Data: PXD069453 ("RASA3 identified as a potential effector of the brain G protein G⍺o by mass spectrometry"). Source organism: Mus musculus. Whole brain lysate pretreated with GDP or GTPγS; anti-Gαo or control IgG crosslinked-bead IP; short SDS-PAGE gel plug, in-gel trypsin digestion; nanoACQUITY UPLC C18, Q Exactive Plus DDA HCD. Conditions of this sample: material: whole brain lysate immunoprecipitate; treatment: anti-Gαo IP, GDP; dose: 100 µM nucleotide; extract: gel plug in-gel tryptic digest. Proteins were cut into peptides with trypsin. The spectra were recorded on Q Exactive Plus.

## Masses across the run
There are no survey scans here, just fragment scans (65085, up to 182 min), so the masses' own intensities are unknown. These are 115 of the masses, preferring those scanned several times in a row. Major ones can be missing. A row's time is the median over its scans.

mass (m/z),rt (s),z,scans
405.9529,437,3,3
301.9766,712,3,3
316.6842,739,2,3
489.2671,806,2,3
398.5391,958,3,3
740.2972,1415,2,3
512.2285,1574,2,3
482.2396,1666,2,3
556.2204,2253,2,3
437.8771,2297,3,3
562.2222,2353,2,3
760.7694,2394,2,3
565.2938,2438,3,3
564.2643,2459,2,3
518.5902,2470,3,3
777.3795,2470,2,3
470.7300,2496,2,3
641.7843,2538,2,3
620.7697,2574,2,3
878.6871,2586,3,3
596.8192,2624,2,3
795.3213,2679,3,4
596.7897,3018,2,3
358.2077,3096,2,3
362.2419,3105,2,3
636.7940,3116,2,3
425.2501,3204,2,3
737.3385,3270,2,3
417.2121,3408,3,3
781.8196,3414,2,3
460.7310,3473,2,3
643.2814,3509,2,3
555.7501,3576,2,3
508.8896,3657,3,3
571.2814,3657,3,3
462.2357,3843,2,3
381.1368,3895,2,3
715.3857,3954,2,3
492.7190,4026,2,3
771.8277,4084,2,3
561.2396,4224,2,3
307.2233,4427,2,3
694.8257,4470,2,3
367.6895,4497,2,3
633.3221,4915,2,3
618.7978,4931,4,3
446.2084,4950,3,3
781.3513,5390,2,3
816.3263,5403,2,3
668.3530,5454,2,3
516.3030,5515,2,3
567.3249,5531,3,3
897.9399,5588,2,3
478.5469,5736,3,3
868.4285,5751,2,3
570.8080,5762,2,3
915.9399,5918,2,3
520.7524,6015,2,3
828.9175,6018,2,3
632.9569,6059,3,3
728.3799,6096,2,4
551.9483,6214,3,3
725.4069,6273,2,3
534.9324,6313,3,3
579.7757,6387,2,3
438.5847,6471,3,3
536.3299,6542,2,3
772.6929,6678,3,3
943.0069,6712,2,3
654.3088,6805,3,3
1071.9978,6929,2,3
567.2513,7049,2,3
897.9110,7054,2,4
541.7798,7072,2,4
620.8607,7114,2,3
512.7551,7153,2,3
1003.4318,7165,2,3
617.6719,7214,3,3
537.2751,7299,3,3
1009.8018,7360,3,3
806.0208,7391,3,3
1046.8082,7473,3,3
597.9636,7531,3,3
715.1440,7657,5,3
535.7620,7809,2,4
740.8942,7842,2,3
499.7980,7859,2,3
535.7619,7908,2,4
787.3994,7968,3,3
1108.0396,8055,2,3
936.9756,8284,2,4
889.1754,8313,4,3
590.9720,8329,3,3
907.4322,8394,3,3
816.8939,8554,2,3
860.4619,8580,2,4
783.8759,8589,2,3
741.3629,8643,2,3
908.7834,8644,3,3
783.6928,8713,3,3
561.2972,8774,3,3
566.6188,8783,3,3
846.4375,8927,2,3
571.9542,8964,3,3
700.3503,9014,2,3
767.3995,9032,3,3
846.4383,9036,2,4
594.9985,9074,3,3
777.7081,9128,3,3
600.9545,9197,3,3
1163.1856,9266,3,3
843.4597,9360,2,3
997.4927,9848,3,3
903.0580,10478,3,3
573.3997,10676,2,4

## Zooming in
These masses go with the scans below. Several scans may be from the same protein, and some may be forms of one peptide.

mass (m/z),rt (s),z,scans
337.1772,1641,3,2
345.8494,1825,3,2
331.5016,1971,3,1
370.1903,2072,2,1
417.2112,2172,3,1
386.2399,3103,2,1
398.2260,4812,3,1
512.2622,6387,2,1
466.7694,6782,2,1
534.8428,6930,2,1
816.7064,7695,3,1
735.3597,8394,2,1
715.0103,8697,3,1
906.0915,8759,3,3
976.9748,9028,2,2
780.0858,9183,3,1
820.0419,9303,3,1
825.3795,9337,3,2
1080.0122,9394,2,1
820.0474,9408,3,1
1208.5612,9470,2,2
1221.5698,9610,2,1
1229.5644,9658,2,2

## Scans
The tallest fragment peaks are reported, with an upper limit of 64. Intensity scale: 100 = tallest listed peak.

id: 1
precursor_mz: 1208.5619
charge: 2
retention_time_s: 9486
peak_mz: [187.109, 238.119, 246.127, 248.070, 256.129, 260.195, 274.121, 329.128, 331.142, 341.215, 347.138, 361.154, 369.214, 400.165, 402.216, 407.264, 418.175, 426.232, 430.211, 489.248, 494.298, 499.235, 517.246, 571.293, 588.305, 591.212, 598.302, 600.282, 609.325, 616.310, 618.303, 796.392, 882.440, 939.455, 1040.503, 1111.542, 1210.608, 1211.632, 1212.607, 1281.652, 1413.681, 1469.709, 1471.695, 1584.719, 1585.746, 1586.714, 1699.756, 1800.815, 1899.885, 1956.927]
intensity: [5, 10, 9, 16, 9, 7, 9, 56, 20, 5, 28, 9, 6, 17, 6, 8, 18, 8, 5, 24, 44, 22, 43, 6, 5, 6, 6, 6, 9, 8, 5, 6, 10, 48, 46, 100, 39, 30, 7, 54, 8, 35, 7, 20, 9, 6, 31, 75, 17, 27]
ID: VSC[+57.0215]LGVTDDGMAVATGSWDSFLK (almost certain)
What each peak is:
187.109  b2
246.127  C[+57.0215]L-CO internal
248.070  SC[+57.0215] internal
260.195  y2
274.121  C[+57.0215]L internal
329.128  b3-H2O
331.142  C[+57.0215]LG internal
347.138  b3
361.154  SC[+57.0215]L internal
407.264  y3
418.175  SC[+57.0215]LG internal
430.211  C[+57.0215]LGV internal
489.248  a5
494.298  y4
499.235  b5-H2O
517.246  b5
598.302  b6-H2O
609.325  y5
616.310  b6
882.440  y7
939.455  y8
1040.503  y9
1111.542  y10
1210.608  y11
1281.652  y12
1469.709  y14
1584.719  y15
1699.756  y16
1800.815  y17
1899.885  y18
1956.927  y19

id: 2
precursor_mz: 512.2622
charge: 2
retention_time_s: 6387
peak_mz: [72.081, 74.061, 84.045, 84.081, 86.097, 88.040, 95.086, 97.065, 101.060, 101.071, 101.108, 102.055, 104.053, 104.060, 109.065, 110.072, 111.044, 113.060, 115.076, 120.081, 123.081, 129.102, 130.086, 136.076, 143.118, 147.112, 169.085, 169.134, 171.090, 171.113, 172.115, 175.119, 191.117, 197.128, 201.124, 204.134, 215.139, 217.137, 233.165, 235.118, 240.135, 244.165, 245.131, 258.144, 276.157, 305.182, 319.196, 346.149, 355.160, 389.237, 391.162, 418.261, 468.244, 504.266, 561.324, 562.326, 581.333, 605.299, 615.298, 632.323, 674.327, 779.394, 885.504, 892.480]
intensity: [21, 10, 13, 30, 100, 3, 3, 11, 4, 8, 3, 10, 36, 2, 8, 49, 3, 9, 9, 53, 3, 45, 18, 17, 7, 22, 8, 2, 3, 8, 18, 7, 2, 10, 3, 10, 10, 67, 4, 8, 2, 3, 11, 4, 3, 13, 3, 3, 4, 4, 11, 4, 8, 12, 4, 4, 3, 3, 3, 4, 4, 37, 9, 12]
ID: MLFQDLEK (almost certain)
What each peak is:
84.045  imm(E-H2O)
84.081  imm(K-NH3)
86.097  imm(L/I)
88.040  imm(D)
101.071  imm(Q)
101.108  imm(K)
102.055  imm(E)
104.053  imm(M)
120.081  imm(F)
129.102  y1-H2O
130.086  y1-NH3
147.112  y1
217.137  a2
245.131  b2
258.144  y2-H2O
276.157  y2
389.237  y3
391.162  FQD internal
504.266  y4
615.298  y5-NH3
632.323  y5
779.394  y6
892.480  y7

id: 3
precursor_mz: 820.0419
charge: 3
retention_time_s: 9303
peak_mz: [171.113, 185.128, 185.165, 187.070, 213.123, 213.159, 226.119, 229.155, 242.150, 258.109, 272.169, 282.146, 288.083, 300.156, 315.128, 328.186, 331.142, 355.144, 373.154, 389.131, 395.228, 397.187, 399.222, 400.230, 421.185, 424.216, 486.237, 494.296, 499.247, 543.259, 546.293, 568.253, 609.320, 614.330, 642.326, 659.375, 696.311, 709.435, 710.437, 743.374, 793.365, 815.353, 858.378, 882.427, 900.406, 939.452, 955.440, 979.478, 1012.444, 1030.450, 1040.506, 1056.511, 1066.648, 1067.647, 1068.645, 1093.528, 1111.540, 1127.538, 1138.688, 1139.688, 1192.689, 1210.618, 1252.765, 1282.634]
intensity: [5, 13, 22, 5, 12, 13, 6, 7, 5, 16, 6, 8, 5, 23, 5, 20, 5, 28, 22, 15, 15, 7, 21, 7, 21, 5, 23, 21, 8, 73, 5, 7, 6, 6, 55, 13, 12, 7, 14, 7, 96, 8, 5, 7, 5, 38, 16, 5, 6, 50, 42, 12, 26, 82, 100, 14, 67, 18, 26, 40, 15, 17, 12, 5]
Relative to scan 1, the neutral mass is about 41.99 Da heavier. Shared peaks include that scan's y4, y5, y7, y8, y9, y10 and y11.
ID: [+26.0157]-VSC[+57.0215]LGVTDDGM[+15.9949]AVATGSWDSFLK (highly likely)
What each peak is:
185.128  a2
213.123  b2
242.150  AVA internal
288.083  DDG internal
331.142  C[+57.0215]LG internal
355.144  b3-H2O
373.154  b3
389.131  TDDG internal
486.237  b4
494.296  y4
543.259  b5
609.320  y5
614.330  a6
642.326  b6
743.374  b7
858.378  y16^2+
882.427  y7
939.452  y8
1012.444  b10-H2O
1030.450  b10
1040.506  y9
1093.528  y10-H2O
1111.540  y10
1210.618  y11

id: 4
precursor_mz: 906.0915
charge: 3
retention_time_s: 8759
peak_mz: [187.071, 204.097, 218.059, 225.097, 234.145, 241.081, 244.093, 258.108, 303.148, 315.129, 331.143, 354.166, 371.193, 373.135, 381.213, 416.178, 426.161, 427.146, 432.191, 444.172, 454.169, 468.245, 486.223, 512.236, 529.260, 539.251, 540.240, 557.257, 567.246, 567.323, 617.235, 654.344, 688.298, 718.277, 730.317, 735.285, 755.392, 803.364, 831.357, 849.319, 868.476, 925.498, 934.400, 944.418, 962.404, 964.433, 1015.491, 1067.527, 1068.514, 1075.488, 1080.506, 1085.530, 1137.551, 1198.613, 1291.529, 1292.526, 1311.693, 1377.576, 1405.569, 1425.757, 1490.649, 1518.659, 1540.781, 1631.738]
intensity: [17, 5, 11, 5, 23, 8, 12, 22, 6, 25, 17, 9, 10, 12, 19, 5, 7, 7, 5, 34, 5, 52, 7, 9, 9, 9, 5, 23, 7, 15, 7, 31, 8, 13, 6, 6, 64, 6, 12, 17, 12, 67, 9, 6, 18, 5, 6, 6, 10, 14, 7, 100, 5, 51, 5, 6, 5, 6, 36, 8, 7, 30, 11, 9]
ID: ADQELMTYSHDNIIC[+57.0215]GITSVSFSK (almost certain)
What each peak is:
187.071  b2
218.059  C[+57.0215]G internal
225.097  SH internal
234.145  y2
244.093  DQ internal
258.108  QE internal
315.129  b3
331.143  IC[+57.0215]G internal
371.193  QEL internal
373.135  DQE internal
381.213  y3
416.178  a4
426.161  b4-H2O
427.146  b4-NH3
432.191  C[+57.0215]GIT internal
444.172  b4
454.169  SHDN internal
468.245  y4
486.223  DQEL internal
529.260  a5
539.251  b5-H2O
557.257  b5
654.344  y6
688.298  b6
755.392  y7
868.476  y8
925.498  y9
934.400  b8-H2O
1067.527  y10-H2O
1068.514  y10-NH3
1075.488  b19^2+
1080.506  y19^2+
1085.530  y10
1198.613  y11
1291.529  b11
1292.526  b11 13C
1311.693  y12
1377.576  a12
1405.569  b12
1490.649  a13
1518.659  b13
1540.781  y14
1631.738  b14

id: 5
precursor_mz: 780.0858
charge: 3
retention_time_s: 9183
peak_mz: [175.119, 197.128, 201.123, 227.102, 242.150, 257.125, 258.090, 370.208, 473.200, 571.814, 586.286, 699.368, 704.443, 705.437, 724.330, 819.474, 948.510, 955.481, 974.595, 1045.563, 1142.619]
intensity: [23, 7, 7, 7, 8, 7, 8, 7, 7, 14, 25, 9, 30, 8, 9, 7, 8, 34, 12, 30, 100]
ID: ISGQEAIQQLQPPEDGLFLVR (almost certain)
What each peak is:
175.119  y1
201.123  b2
227.102  PE internal
242.150  IQ internal
257.125  QQ internal
370.208  IQQ internal
571.814  y10^2+
586.286  b6
699.368  b7
704.443  y6
819.474  y7
948.510  y8
955.481  b9
1045.563  y9
1142.619  y10

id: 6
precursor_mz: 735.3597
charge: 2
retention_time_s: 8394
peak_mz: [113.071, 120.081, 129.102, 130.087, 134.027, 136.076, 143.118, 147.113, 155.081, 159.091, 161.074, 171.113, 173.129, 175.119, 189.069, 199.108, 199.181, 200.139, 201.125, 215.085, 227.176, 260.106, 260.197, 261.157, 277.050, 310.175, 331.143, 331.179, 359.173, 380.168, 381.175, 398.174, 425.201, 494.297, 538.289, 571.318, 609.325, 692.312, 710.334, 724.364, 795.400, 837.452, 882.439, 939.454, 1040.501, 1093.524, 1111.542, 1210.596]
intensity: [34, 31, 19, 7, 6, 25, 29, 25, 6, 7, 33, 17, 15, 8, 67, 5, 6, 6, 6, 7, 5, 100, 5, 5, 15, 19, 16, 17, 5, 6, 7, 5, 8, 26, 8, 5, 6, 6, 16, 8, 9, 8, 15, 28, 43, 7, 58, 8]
Compared with scan 1, the neutral mass is about 946.40 Da lighter. The peaks in common include that scan's y2, y4, y5, y7, y8, y9, y10 and y11.
ID: GMAVATGSWDSFLK (almost certain)
What each peak is:
120.081  imm(F)
129.102  y1-H2O
130.087  y1-NH3
143.118  AV-CO internal
147.113  y1
159.091  imm(W)
161.074  a2
171.113  AV internal
189.069  b2
260.106  b3
260.197  y2
261.157  FL internal
331.179  a4
359.173  b4
494.297  y4
609.325  y5
795.400  y6
882.439  y7
939.454  y8
1040.501  y9
1093.524  y10-H2O
1111.542  y10
1210.596  y11

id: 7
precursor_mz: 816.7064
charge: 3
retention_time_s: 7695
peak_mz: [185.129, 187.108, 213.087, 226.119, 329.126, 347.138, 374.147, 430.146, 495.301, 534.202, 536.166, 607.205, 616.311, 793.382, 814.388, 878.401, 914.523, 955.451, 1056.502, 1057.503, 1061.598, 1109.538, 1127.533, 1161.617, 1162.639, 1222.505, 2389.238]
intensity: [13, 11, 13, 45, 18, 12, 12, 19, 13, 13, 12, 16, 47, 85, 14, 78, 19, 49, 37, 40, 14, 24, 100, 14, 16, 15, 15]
ID: VSC[+57.0215]LGVTDDGM[+15.9949]AVATGSW[+15.9949]DSFLK (less likely)
What each peak is:
187.108  b2
329.126  b3-H2O
347.138  b3
616.311  b6
793.382  y6-H2O
955.451  y8
1056.502  y9
1057.503  y9 13C
1127.533  y10
1222.505  b12

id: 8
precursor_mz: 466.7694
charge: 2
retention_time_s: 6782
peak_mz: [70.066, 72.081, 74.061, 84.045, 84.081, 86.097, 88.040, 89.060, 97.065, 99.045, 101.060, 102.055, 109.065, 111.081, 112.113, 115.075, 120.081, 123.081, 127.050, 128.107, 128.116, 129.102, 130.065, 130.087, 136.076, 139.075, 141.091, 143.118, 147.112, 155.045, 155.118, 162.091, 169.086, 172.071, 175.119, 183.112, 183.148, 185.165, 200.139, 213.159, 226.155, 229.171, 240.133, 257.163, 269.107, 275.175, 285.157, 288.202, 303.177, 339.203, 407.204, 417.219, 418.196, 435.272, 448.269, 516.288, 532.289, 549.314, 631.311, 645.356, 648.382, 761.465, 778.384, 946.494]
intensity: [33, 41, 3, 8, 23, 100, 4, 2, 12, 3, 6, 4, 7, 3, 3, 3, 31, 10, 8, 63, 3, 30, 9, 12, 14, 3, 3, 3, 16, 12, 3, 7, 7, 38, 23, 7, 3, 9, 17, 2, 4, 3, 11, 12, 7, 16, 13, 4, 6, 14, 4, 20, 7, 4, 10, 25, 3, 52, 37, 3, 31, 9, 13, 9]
ID: GNLVNFLR (almost certain)
What each peak is:
72.081  imm(V)
86.097  imm(L/I)
120.081  imm(F)
155.045  b2-NH3
172.071  b2
175.119  y1
185.165  LV-CO internal
213.159  LV internal
257.163  a3
285.157  b3
288.202  y2
435.272  y3
532.289  y4-NH3
549.314  y4
648.382  y5
761.465  y6

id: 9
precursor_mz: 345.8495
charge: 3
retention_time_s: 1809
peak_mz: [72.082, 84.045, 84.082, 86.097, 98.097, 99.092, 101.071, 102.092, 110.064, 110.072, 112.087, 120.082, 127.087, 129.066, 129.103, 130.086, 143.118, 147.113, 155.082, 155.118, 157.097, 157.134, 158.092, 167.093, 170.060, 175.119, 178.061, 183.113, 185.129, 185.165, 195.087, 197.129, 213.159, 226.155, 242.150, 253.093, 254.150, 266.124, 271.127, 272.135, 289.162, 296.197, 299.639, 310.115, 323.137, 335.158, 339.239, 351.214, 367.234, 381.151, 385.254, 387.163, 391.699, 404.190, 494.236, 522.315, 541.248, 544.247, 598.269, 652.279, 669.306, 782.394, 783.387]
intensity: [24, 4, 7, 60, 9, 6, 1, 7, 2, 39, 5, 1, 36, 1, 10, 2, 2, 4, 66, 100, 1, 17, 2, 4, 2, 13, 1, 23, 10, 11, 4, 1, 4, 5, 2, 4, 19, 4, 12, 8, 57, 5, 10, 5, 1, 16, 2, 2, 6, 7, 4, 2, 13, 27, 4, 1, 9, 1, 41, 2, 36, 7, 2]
ID: [+26.0157]-AGVLAGHDNR (highly likely)
What each peak is:
72.082  imm(V)
86.097  imm(L/I)
101.071  AG-CO internal
110.072  imm(H)
112.087  imm(R-NH3)
127.087  a2
129.066  AG internal
129.103  GV-CO internal
155.082  b2
157.097  GV internal
157.134  LA-CO internal
158.092  y1-NH3
167.093  GH-CO internal
175.119  y1
185.129  LA internal
185.165  VL-CO internal
195.087  GH internal
213.159  VL internal
226.155  a3
242.150  LAG internal
253.093  HD internal
254.150  b3
266.124  AGH internal
271.127  y4^2+
272.135  y2-NH3
289.162  y2
299.639  y5^2+
310.115  GHD internal
335.158  y6^2+
339.239  a4
367.234  b4
381.151  AGHD internal
387.163  y3-NH3
391.699  y7^2+
404.190  y3
541.248  y4
598.269  y5
652.279  y6-NH3
669.306  y6
782.394  y7

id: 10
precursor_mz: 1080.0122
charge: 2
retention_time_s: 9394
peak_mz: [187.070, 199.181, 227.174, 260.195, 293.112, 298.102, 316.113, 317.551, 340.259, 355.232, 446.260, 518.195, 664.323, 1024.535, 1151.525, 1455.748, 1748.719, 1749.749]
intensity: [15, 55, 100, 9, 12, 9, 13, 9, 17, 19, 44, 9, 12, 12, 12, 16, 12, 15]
ID: LLLAGYDDFNC[+57.0215]NVW[+31.9898]DALK (about even)
What each peak is:
187.070  DA internal
199.181  a2
227.174  b2
260.195  y2
340.259  b3
355.232  LLAG internal
446.260  y4
664.323  y5
1151.525  y9
1748.719  y14

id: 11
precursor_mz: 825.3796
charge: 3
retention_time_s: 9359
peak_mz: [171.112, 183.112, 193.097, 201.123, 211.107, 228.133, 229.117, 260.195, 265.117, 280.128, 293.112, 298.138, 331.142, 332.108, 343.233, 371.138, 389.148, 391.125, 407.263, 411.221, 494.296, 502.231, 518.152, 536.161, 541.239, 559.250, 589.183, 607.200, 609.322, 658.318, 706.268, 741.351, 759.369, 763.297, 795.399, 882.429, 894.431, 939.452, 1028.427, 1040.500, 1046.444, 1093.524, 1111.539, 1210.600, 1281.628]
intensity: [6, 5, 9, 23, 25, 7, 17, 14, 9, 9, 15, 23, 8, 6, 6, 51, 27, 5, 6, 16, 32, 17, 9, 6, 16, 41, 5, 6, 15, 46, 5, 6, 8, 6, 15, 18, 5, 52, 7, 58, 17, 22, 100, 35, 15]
Against scan 3, this peptide measures about 16.01 Da heavier. Recurring here: scan 3's y4, y5, y7, y8, y9, y10 and y11. Shifted by that mass: scan 3's b10 to 1046.444.
ID: [+42.0106]-VSC[+57.0215]LGVTDDGM[+15.9949]AVATGSWDSFLK (highly likely)
What each peak is:
171.112  LG internal
201.123  a2
211.107  b2-H2O
229.117  b2
260.195  y2
331.142  C[+57.0215]LG internal
332.108  TDD internal
371.138  b3-H2O
389.148  b3
391.125  DGM[+15.9949]A internal
407.263  y3
494.296  y4
502.231  b4
541.239  b5-H2O
559.250  b5
609.322  y5
658.318  b6
741.351  b7-H2O
759.369  b7
795.399  y6
882.429  y7
939.452  y8
1028.427  b10-H2O
1040.500  y9
1046.444  b10
1093.524  y10-H2O
1111.539  y10
1210.600  y11
1281.628  y12

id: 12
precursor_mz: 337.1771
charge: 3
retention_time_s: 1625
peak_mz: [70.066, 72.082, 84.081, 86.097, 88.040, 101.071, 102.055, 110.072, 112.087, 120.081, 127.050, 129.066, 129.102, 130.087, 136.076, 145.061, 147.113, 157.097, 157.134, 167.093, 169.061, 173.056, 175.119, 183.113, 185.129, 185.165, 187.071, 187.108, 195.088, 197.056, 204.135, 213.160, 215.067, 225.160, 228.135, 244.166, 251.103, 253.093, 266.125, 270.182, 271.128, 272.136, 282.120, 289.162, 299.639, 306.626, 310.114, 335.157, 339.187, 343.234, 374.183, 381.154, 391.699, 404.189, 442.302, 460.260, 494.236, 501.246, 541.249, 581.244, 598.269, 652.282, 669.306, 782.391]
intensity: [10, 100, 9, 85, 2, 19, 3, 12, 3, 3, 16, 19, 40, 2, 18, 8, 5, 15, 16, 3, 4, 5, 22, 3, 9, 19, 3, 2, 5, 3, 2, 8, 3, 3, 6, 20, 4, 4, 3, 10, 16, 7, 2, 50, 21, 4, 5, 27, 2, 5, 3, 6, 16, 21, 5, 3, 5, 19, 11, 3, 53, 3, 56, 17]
Against scan 9, this peptide measures about 26.02 Da lighter. The peaks in common include that scan's y4, y4^2+, y5, y5^2+, y6, y6^2+, y7 and y7^2+. Shifted by that mass: scan 9's b2 to 129.066, b3 to 228.135.
ID: AGVLAGHDNR (almost certain)
What each peak is:
72.082  imm(V)
86.097  imm(L/I)
88.040  imm(D)
101.071  a2
110.072  imm(H)
112.087  imm(R-NH3)
129.066  b2
129.102  GV-CO internal
157.097  GV internal
157.134  LA-CO internal
167.093  GH-CO internal
175.119  y1
185.129  LA internal
185.165  VL-CO internal
195.088  GH internal
213.160  VL internal
228.135  b3
253.093  HD internal
266.125  AGH internal
270.182  GVL internal
271.128  y4^2+
272.136  y2-NH3
289.162  y2
299.639  y5^2+
310.114  GHD internal
335.157  y6^2+
381.154  AGHD internal
391.699  y7^2+
404.189  y3
541.249  y4
581.244  y5-NH3
598.269  y5
652.282  y6-NH3
669.306  y6
782.391  y7

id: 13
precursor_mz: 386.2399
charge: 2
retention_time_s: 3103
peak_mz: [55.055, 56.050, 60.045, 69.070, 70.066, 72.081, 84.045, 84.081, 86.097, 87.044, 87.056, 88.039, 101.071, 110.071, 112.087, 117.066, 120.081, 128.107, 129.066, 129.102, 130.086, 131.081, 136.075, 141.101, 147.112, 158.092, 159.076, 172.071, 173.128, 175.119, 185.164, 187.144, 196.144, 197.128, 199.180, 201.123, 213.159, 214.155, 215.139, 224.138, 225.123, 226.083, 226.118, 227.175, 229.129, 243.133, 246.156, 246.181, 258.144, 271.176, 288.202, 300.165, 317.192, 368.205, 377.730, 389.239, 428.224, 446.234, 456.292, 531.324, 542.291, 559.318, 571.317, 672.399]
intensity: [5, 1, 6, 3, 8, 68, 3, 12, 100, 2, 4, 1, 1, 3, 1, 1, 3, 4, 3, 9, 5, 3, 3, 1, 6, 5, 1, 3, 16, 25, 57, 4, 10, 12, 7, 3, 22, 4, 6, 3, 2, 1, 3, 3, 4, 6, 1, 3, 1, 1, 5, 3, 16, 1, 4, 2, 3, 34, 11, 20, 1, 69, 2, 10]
ID: VLLEAAR (more likely than not) / VLIEAAR (less likely)
Leucine and isoleucine cannot be told apart here.
What each peak is for the first candidate:
72.081  imm(V)
84.045  imm(E-H2O)
86.097  imm(L/I)
112.087  imm(R-NH3)
158.092  y1-NH3
175.119  y1
185.164  a2
199.180  LL-CO internal
213.159  b2
215.139  LE-CO internal
225.123  LE-H2O internal
227.175  LL internal
229.129  y2-NH3
243.133  LE internal
246.156  y2
300.165  y3-NH3
317.192  y3
428.224  y4-H2O
446.234  y4
542.291  y5-NH3
559.318  y5
672.399  y6

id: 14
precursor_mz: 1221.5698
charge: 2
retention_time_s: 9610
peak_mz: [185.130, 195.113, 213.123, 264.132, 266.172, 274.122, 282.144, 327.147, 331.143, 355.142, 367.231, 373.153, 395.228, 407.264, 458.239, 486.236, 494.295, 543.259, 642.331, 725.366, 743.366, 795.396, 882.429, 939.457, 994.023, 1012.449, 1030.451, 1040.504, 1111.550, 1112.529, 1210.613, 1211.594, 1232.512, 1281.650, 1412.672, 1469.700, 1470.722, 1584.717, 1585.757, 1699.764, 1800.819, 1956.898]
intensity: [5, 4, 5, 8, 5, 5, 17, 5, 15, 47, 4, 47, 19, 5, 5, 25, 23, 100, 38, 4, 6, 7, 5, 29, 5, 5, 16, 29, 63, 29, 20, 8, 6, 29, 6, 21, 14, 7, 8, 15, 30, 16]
Against scan 3, the neutral mass is about 15.98 Da lighter. Recurring here: scan 3's b7, b10, y4, y7, y8, y9, y10 and y11.
ID: [+26.0157]-VSC[+57.0215]LGVTDDGMAVATGSWDSFLK (highly likely)
What each peak is:
185.130  a2
195.113  b2-H2O
213.123  b2
274.122  C[+57.0215]L internal
331.143  C[+57.0215]LG internal
355.142  b3-H2O
373.153  b3
407.264  y3
458.239  a4
486.236  b4
494.295  y4
543.259  b5
642.331  b6
725.366  b7-H2O
743.366  b7
795.396  y6
882.429  y7
939.457  y8
1012.449  b10-H2O
1030.451  b10
1040.504  y9
1111.550  y10
1210.613  y11
1232.512  b12
1281.650  y12
1412.672  y13
1469.700  y14
1584.717  y15
1699.764  y16
1800.819  y17
1956.898  y19

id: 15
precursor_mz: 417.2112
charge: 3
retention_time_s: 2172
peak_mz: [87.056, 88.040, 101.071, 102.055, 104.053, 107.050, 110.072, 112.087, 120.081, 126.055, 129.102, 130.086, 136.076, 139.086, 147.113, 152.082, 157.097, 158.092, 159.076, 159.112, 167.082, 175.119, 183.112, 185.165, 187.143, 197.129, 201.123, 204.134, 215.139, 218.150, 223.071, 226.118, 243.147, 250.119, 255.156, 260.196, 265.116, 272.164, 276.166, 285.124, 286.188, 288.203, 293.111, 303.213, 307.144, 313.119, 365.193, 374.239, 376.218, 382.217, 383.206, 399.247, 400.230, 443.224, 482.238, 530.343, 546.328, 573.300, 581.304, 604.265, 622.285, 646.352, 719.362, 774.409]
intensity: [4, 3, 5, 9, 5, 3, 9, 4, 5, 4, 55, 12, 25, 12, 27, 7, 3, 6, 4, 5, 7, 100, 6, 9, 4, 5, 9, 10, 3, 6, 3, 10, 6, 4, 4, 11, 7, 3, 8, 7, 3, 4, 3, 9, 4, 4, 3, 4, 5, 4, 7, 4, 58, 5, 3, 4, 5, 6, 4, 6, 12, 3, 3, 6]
ID: no confident match

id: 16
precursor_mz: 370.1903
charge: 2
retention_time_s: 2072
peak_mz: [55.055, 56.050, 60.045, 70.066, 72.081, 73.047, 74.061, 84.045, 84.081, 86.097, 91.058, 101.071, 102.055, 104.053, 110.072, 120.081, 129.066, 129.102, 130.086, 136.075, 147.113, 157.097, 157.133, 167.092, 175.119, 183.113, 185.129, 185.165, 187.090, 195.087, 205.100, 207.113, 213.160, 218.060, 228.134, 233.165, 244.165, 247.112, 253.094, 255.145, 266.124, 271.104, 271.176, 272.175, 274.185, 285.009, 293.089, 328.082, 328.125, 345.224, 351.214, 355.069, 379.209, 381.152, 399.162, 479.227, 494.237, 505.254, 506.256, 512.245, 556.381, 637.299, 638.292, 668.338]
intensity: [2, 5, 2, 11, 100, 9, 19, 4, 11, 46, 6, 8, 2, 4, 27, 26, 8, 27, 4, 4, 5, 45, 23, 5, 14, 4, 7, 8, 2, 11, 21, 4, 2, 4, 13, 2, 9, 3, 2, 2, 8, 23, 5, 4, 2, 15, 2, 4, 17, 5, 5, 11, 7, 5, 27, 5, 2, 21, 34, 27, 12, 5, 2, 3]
Compared with scan 12, this peptide measures about 270.14 Da lighter. Recurring here: scan 12's b2 and b3. Moved by the same mass: scan 12's y4 to 271.104 (y2 here), y5 to 328.125 (y3 here), y6 to 399.162 (y4 here), y7 to 512.245 (y5 here).
ID: AGVLAGHD (almost certain)
What each peak is:
72.081  imm(V)
86.097  imm(L/I)
101.071  a2
110.072  imm(H)
129.066  b2
129.102  GV-CO internal
157.097  GV internal
157.133  LA-CO internal
167.092  GH-CO internal
185.129  LA internal
185.165  VL-CO internal
195.087  GH internal
213.160  VL internal
228.134  b3
253.094  y2-H2O
266.124  AGH internal
271.104  y2
328.125  y3
379.209  LAGH internal
381.152  y4-H2O
399.162  y4
494.237  y5-H2O
512.245  y5
668.338  y7

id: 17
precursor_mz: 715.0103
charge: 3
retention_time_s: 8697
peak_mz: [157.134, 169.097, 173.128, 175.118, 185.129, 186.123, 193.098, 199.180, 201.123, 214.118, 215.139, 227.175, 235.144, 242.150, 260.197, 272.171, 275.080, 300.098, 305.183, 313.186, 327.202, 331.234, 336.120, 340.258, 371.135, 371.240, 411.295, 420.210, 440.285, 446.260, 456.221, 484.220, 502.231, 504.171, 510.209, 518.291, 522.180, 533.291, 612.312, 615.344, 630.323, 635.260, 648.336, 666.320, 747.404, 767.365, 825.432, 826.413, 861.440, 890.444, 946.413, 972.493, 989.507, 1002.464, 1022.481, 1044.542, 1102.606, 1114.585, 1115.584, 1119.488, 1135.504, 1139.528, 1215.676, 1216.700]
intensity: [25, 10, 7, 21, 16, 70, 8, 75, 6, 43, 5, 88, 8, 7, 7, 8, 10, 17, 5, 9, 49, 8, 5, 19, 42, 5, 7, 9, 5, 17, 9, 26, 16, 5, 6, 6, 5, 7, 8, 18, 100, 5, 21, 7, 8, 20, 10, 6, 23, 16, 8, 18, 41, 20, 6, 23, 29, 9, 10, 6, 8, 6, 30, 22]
ID: LLLAGYDDFNC[+57.0215]NVW[+15.9949]DALK (highly likely)
What each peak is:
199.180  a2
227.175  b2
242.150  LAG internal
260.197  y2
331.234  y3
336.120  GYD internal
340.258  b3
411.295  b4
446.260  y4
502.231  y8-H2O^2+
630.323  y5-H2O
648.336  y5
747.404  y6
861.440  b8
1135.504  y9

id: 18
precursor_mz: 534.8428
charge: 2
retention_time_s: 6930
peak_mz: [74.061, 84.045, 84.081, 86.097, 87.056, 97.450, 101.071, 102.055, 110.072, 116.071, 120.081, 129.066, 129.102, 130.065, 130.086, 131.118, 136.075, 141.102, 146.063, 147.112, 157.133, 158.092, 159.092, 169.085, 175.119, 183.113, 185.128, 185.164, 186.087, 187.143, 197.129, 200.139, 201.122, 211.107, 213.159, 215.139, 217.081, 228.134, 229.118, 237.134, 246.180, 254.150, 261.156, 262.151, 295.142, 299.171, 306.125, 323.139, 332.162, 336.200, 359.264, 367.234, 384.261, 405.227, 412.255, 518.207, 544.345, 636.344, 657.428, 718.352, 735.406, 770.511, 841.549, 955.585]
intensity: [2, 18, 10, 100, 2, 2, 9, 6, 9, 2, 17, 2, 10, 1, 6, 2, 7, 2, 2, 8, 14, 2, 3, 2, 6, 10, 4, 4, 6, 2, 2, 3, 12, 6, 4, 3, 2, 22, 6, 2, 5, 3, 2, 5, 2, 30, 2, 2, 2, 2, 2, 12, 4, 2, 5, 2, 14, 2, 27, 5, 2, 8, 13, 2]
ID: LNAILGQIVK (almost certain)
What each peak is:
84.045  imm(Q-NH3)
84.081  imm(K-NH3)
86.097  imm(L/I)
87.056  imm(N)
101.071  imm(Q)
129.102  y1-H2O
130.086  y1-NH3
147.112  y1
157.133  AI-CO internal
158.092  NA-CO internal
185.128  AI internal
185.164  IV-CO internal
186.087  NA internal
200.139  a2
211.107  b2-NH3
213.159  IV internal
228.134  b2
246.180  y2
299.171  b3
359.264  y3
384.261  a4
412.255  b4
544.345  y5
657.428  y6
770.511  y7
841.549  y8
955.585  y9

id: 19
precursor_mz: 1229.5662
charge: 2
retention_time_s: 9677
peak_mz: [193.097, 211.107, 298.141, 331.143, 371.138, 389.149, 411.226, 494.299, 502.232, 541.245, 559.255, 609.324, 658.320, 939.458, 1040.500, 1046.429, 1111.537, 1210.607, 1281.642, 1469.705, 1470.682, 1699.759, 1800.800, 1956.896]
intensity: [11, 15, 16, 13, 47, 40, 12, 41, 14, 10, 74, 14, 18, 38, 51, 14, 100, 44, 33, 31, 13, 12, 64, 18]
Relative to scan 11, this peptide measures about 16.00 Da lighter. The peaks in common include scan 11's b6, y4, y5, y8, y9, y10, y11 and y12.
ID: [+42.0106]-VSC[+57.0215]LGVTDDGMAVATGSWDSFLK (highly likely)
What each peak is:
211.107  b2-H2O
331.143  C[+57.0215]LG internal
371.138  b3-H2O
389.149  b3
494.299  y4
502.232  b4
541.245  b5-H2O
559.255  b5
609.324  y5
658.320  b6
939.458  y8
1040.500  y9
1111.537  y10
1210.607  y11
1281.642  y12
1469.705  y14
1699.759  y16
1800.800  y17
1956.896  y19

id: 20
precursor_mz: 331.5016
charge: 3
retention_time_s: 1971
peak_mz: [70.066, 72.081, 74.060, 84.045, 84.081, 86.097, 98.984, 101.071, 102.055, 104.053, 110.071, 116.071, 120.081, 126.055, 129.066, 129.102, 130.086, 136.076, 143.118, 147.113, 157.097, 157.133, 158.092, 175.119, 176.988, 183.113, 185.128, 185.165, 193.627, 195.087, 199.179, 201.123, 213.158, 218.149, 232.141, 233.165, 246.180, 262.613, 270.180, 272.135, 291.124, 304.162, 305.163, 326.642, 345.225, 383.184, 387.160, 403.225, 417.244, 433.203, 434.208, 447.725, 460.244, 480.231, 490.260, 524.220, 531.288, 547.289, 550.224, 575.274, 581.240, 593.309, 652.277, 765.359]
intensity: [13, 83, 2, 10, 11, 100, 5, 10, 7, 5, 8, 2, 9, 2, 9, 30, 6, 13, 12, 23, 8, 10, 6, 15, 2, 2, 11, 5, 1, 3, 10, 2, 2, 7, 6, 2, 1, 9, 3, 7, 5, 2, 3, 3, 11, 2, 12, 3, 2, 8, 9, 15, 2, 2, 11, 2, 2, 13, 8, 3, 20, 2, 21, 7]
Relative to scan 12, the neutral mass is about 17.03 Da lighter. Recurring here: scan 12's b2 and y1. Shifted by that mass, divided by the ion's charge: scan 12's y2 to 272.135, y3 to 387.160, y4 to 524.220, y4^2+ to 262.613, y5 to 581.240.
ID: AGVLAGHDN[-17.0265]R (more likely than not)
What each peak is:
72.081  imm(V)
86.097  imm(L/I)
101.071  a2
110.071  imm(H)
129.066  b2
129.102  GV-CO internal
157.097  GV internal
157.133  LA-CO internal
158.092  y1-NH3
175.119  y1
185.128  LA internal
185.165  VL-CO internal
195.087  GH internal
213.158  VL internal
262.613  y4^2+
270.180  GVL internal
272.135  y2
291.124  y5^2+
326.642  y6^2+
383.184  y7^2+
387.160  y3
524.220  y4
581.240  y5
652.277  y6
765.359  y7

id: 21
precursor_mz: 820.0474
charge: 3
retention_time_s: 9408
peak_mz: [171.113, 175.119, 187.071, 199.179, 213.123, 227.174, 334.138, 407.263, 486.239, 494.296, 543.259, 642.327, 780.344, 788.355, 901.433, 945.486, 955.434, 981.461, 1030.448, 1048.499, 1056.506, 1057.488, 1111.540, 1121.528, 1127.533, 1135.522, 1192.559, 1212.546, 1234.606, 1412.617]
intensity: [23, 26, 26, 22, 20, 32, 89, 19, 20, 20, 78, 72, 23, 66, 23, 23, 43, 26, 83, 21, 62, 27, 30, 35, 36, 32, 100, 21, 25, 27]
ID: [+26.0157]-VSC[+57.0215]LGVTDDGMAVATGSW[+15.9949]DSFLK (about even)
What each peak is:
213.123  b2
407.263  y3
486.239  b4
494.296  y4
543.259  b5
642.327  b6
1030.448  b10
1056.506  y9
1127.533  y10

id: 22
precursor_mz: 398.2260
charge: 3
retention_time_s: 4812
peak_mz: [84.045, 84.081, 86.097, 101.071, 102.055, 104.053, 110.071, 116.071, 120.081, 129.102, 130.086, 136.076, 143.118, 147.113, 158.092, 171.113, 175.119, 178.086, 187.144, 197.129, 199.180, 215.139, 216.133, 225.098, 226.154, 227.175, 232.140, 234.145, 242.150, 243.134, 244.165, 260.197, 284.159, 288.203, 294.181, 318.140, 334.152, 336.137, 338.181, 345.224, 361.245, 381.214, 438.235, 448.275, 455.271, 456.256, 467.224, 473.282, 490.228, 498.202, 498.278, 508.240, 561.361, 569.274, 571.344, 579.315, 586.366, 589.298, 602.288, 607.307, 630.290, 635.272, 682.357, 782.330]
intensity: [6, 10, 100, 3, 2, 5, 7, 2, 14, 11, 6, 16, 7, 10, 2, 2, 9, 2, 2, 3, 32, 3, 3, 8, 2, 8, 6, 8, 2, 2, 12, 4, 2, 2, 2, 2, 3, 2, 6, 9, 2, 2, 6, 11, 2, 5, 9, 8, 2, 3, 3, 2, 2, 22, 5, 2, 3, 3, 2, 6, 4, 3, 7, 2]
ID: KYESVLQLGR (almost certain)
What each peak is:
84.045  imm(E-H2O)
84.081  imm(K-NH3)
86.097  imm(L/I)
101.071  imm(Q)
102.055  imm(E)
136.076  imm(Y)
158.092  y1-NH3
175.119  y1
232.140  y2
345.224  y3
455.271  y4-H2O
456.256  y4-NH3
473.282  y4
490.228  b4-H2O
508.240  b4
579.315  a5
586.366  y5
589.298  b5-H2O
607.307  b5

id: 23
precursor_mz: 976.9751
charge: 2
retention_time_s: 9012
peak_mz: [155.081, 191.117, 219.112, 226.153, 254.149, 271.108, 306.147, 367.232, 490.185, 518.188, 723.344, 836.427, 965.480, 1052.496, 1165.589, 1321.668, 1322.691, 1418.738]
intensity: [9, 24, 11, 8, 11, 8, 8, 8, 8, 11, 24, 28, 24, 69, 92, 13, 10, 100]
ID: AFSDNPGVLSELC[+57.0215]STLSR (almost certain)
What each peak is:
155.081  PG internal
191.117  a2
219.112  b2
254.149  PGV internal
306.147  b3
367.232  PGVL internal
518.188  b5-NH3
723.344  y6
836.427  y7
965.480  y8
1052.496  y9
1165.589  y10
1321.668  y12
1418.738  y13

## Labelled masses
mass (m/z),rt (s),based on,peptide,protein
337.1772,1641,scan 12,AGVLAGHDNR,Gnb1 (or a close relative)
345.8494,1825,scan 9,[+26.0157]-AGVLAGHDNR,Gnb1 (or a close relative)
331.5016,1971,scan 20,AGVLAGHDN[-17.0265]R (uncertain),"Gnb1 (or a close relative), if the peptide is right"
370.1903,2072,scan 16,AGVLAGHD,Gnb1 (or a close relative)
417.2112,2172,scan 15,unlabelled,-
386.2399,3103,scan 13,VLLEAAR (I or L uncertain),Armc6 (or a close relative)
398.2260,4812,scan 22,KYESVLQLGR,Arfip2
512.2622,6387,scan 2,MLFQDLEK,Gria1
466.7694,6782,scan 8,GNLVNFLR,Matk
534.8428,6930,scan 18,LNAILGQIVK,Gria1
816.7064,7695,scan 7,VSC[+57.0215]LGVTDDGM[+15.9949]AVATGSW[+15.9949]DSFLK (only a guess),"Gnb1 (or a close relative), if the peptide is right"
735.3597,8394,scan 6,GMAVATGSWDSFLK,Gnb1 (or a close relative)
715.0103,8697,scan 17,LLLAGYDDFNC[+57.0215]NVW[+15.9949]DALK,Gnb1
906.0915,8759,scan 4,ADQELMTYSHDNIIC[+57.0215]GITSVSFSK,Gnb1
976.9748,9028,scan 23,AFSDNPGVLSELC[+57.0215]STLSR,Armc6
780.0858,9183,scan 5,ISGQEAIQQLQPPEDGLFLVR,Matk
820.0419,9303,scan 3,[+26.0157]-VSC[+57.0215]LGVTDDGM[+15.9949]AVATGSWDSFLK,Gnb1 (or a close relative)
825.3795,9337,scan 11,[+42.0106]-VSC[+57.0215]LGVTDDGM[+15.9949]AVATGSWDSFLK,Gnb1 (or a close relative)
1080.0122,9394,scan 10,LLLAGYDDFNC[+57.0215]NVW[+31.9898]DALK (only a guess),"Gnb1, if the peptide is right"
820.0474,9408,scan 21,[+26.0157]-VSC[+57.0215]LGVTDDGMAVATGSW[+15.9949]DSFLK (only a guess),"Gnb1 (or a close relative), if the peptide is right"
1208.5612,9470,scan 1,VSC[+57.0215]LGVTDDGMAVATGSWDSFLK,Gnb1 (or a close relative)
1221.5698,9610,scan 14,[+26.0157]-VSC[+57.0215]LGVTDDGMAVATGSWDSFLK,Gnb1 (or a close relative)
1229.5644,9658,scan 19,[+42.0106]-VSC[+57.0215]LGVTDDGMAVATGSWDSFLK,Gnb1 (or a close relative)

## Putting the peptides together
- Scans 1, 3, 4, 6, 9, 11, 12, 14, 16, 17 and 19: 6 peptides of Guanine nucleotide-binding protein G(I)/G(S)/G(T) subunit beta-1 (Gnb1, P62874). These scans cover residues 257-280, 284-301 and 305-337 of its 340 residues. 4 of the peptides could also come from a close relative. Scans 7, 10, 20 and 21 may belong here too.
- Scans 2 and 18: 2 peptides of Glutamate receptor 1 (Gria1, P23818). These scans cover residues 187-194 and 209-218 of its 907 residues.
- Scans 5 and 8: 2 peptides of Megakaryocyte-associated tyrosine-protein kinase (Matk, P41242). These scans cover residues 125-145 and 308-315 of its 505 residues.
- Scans 13 and 23: 2 peptides of Armadillo repeat-containing protein 6 (Armc6, Q8BNU0). These scans cover residues 253-277 of its 468 residues. 1 of the peptides could also come from a close relative.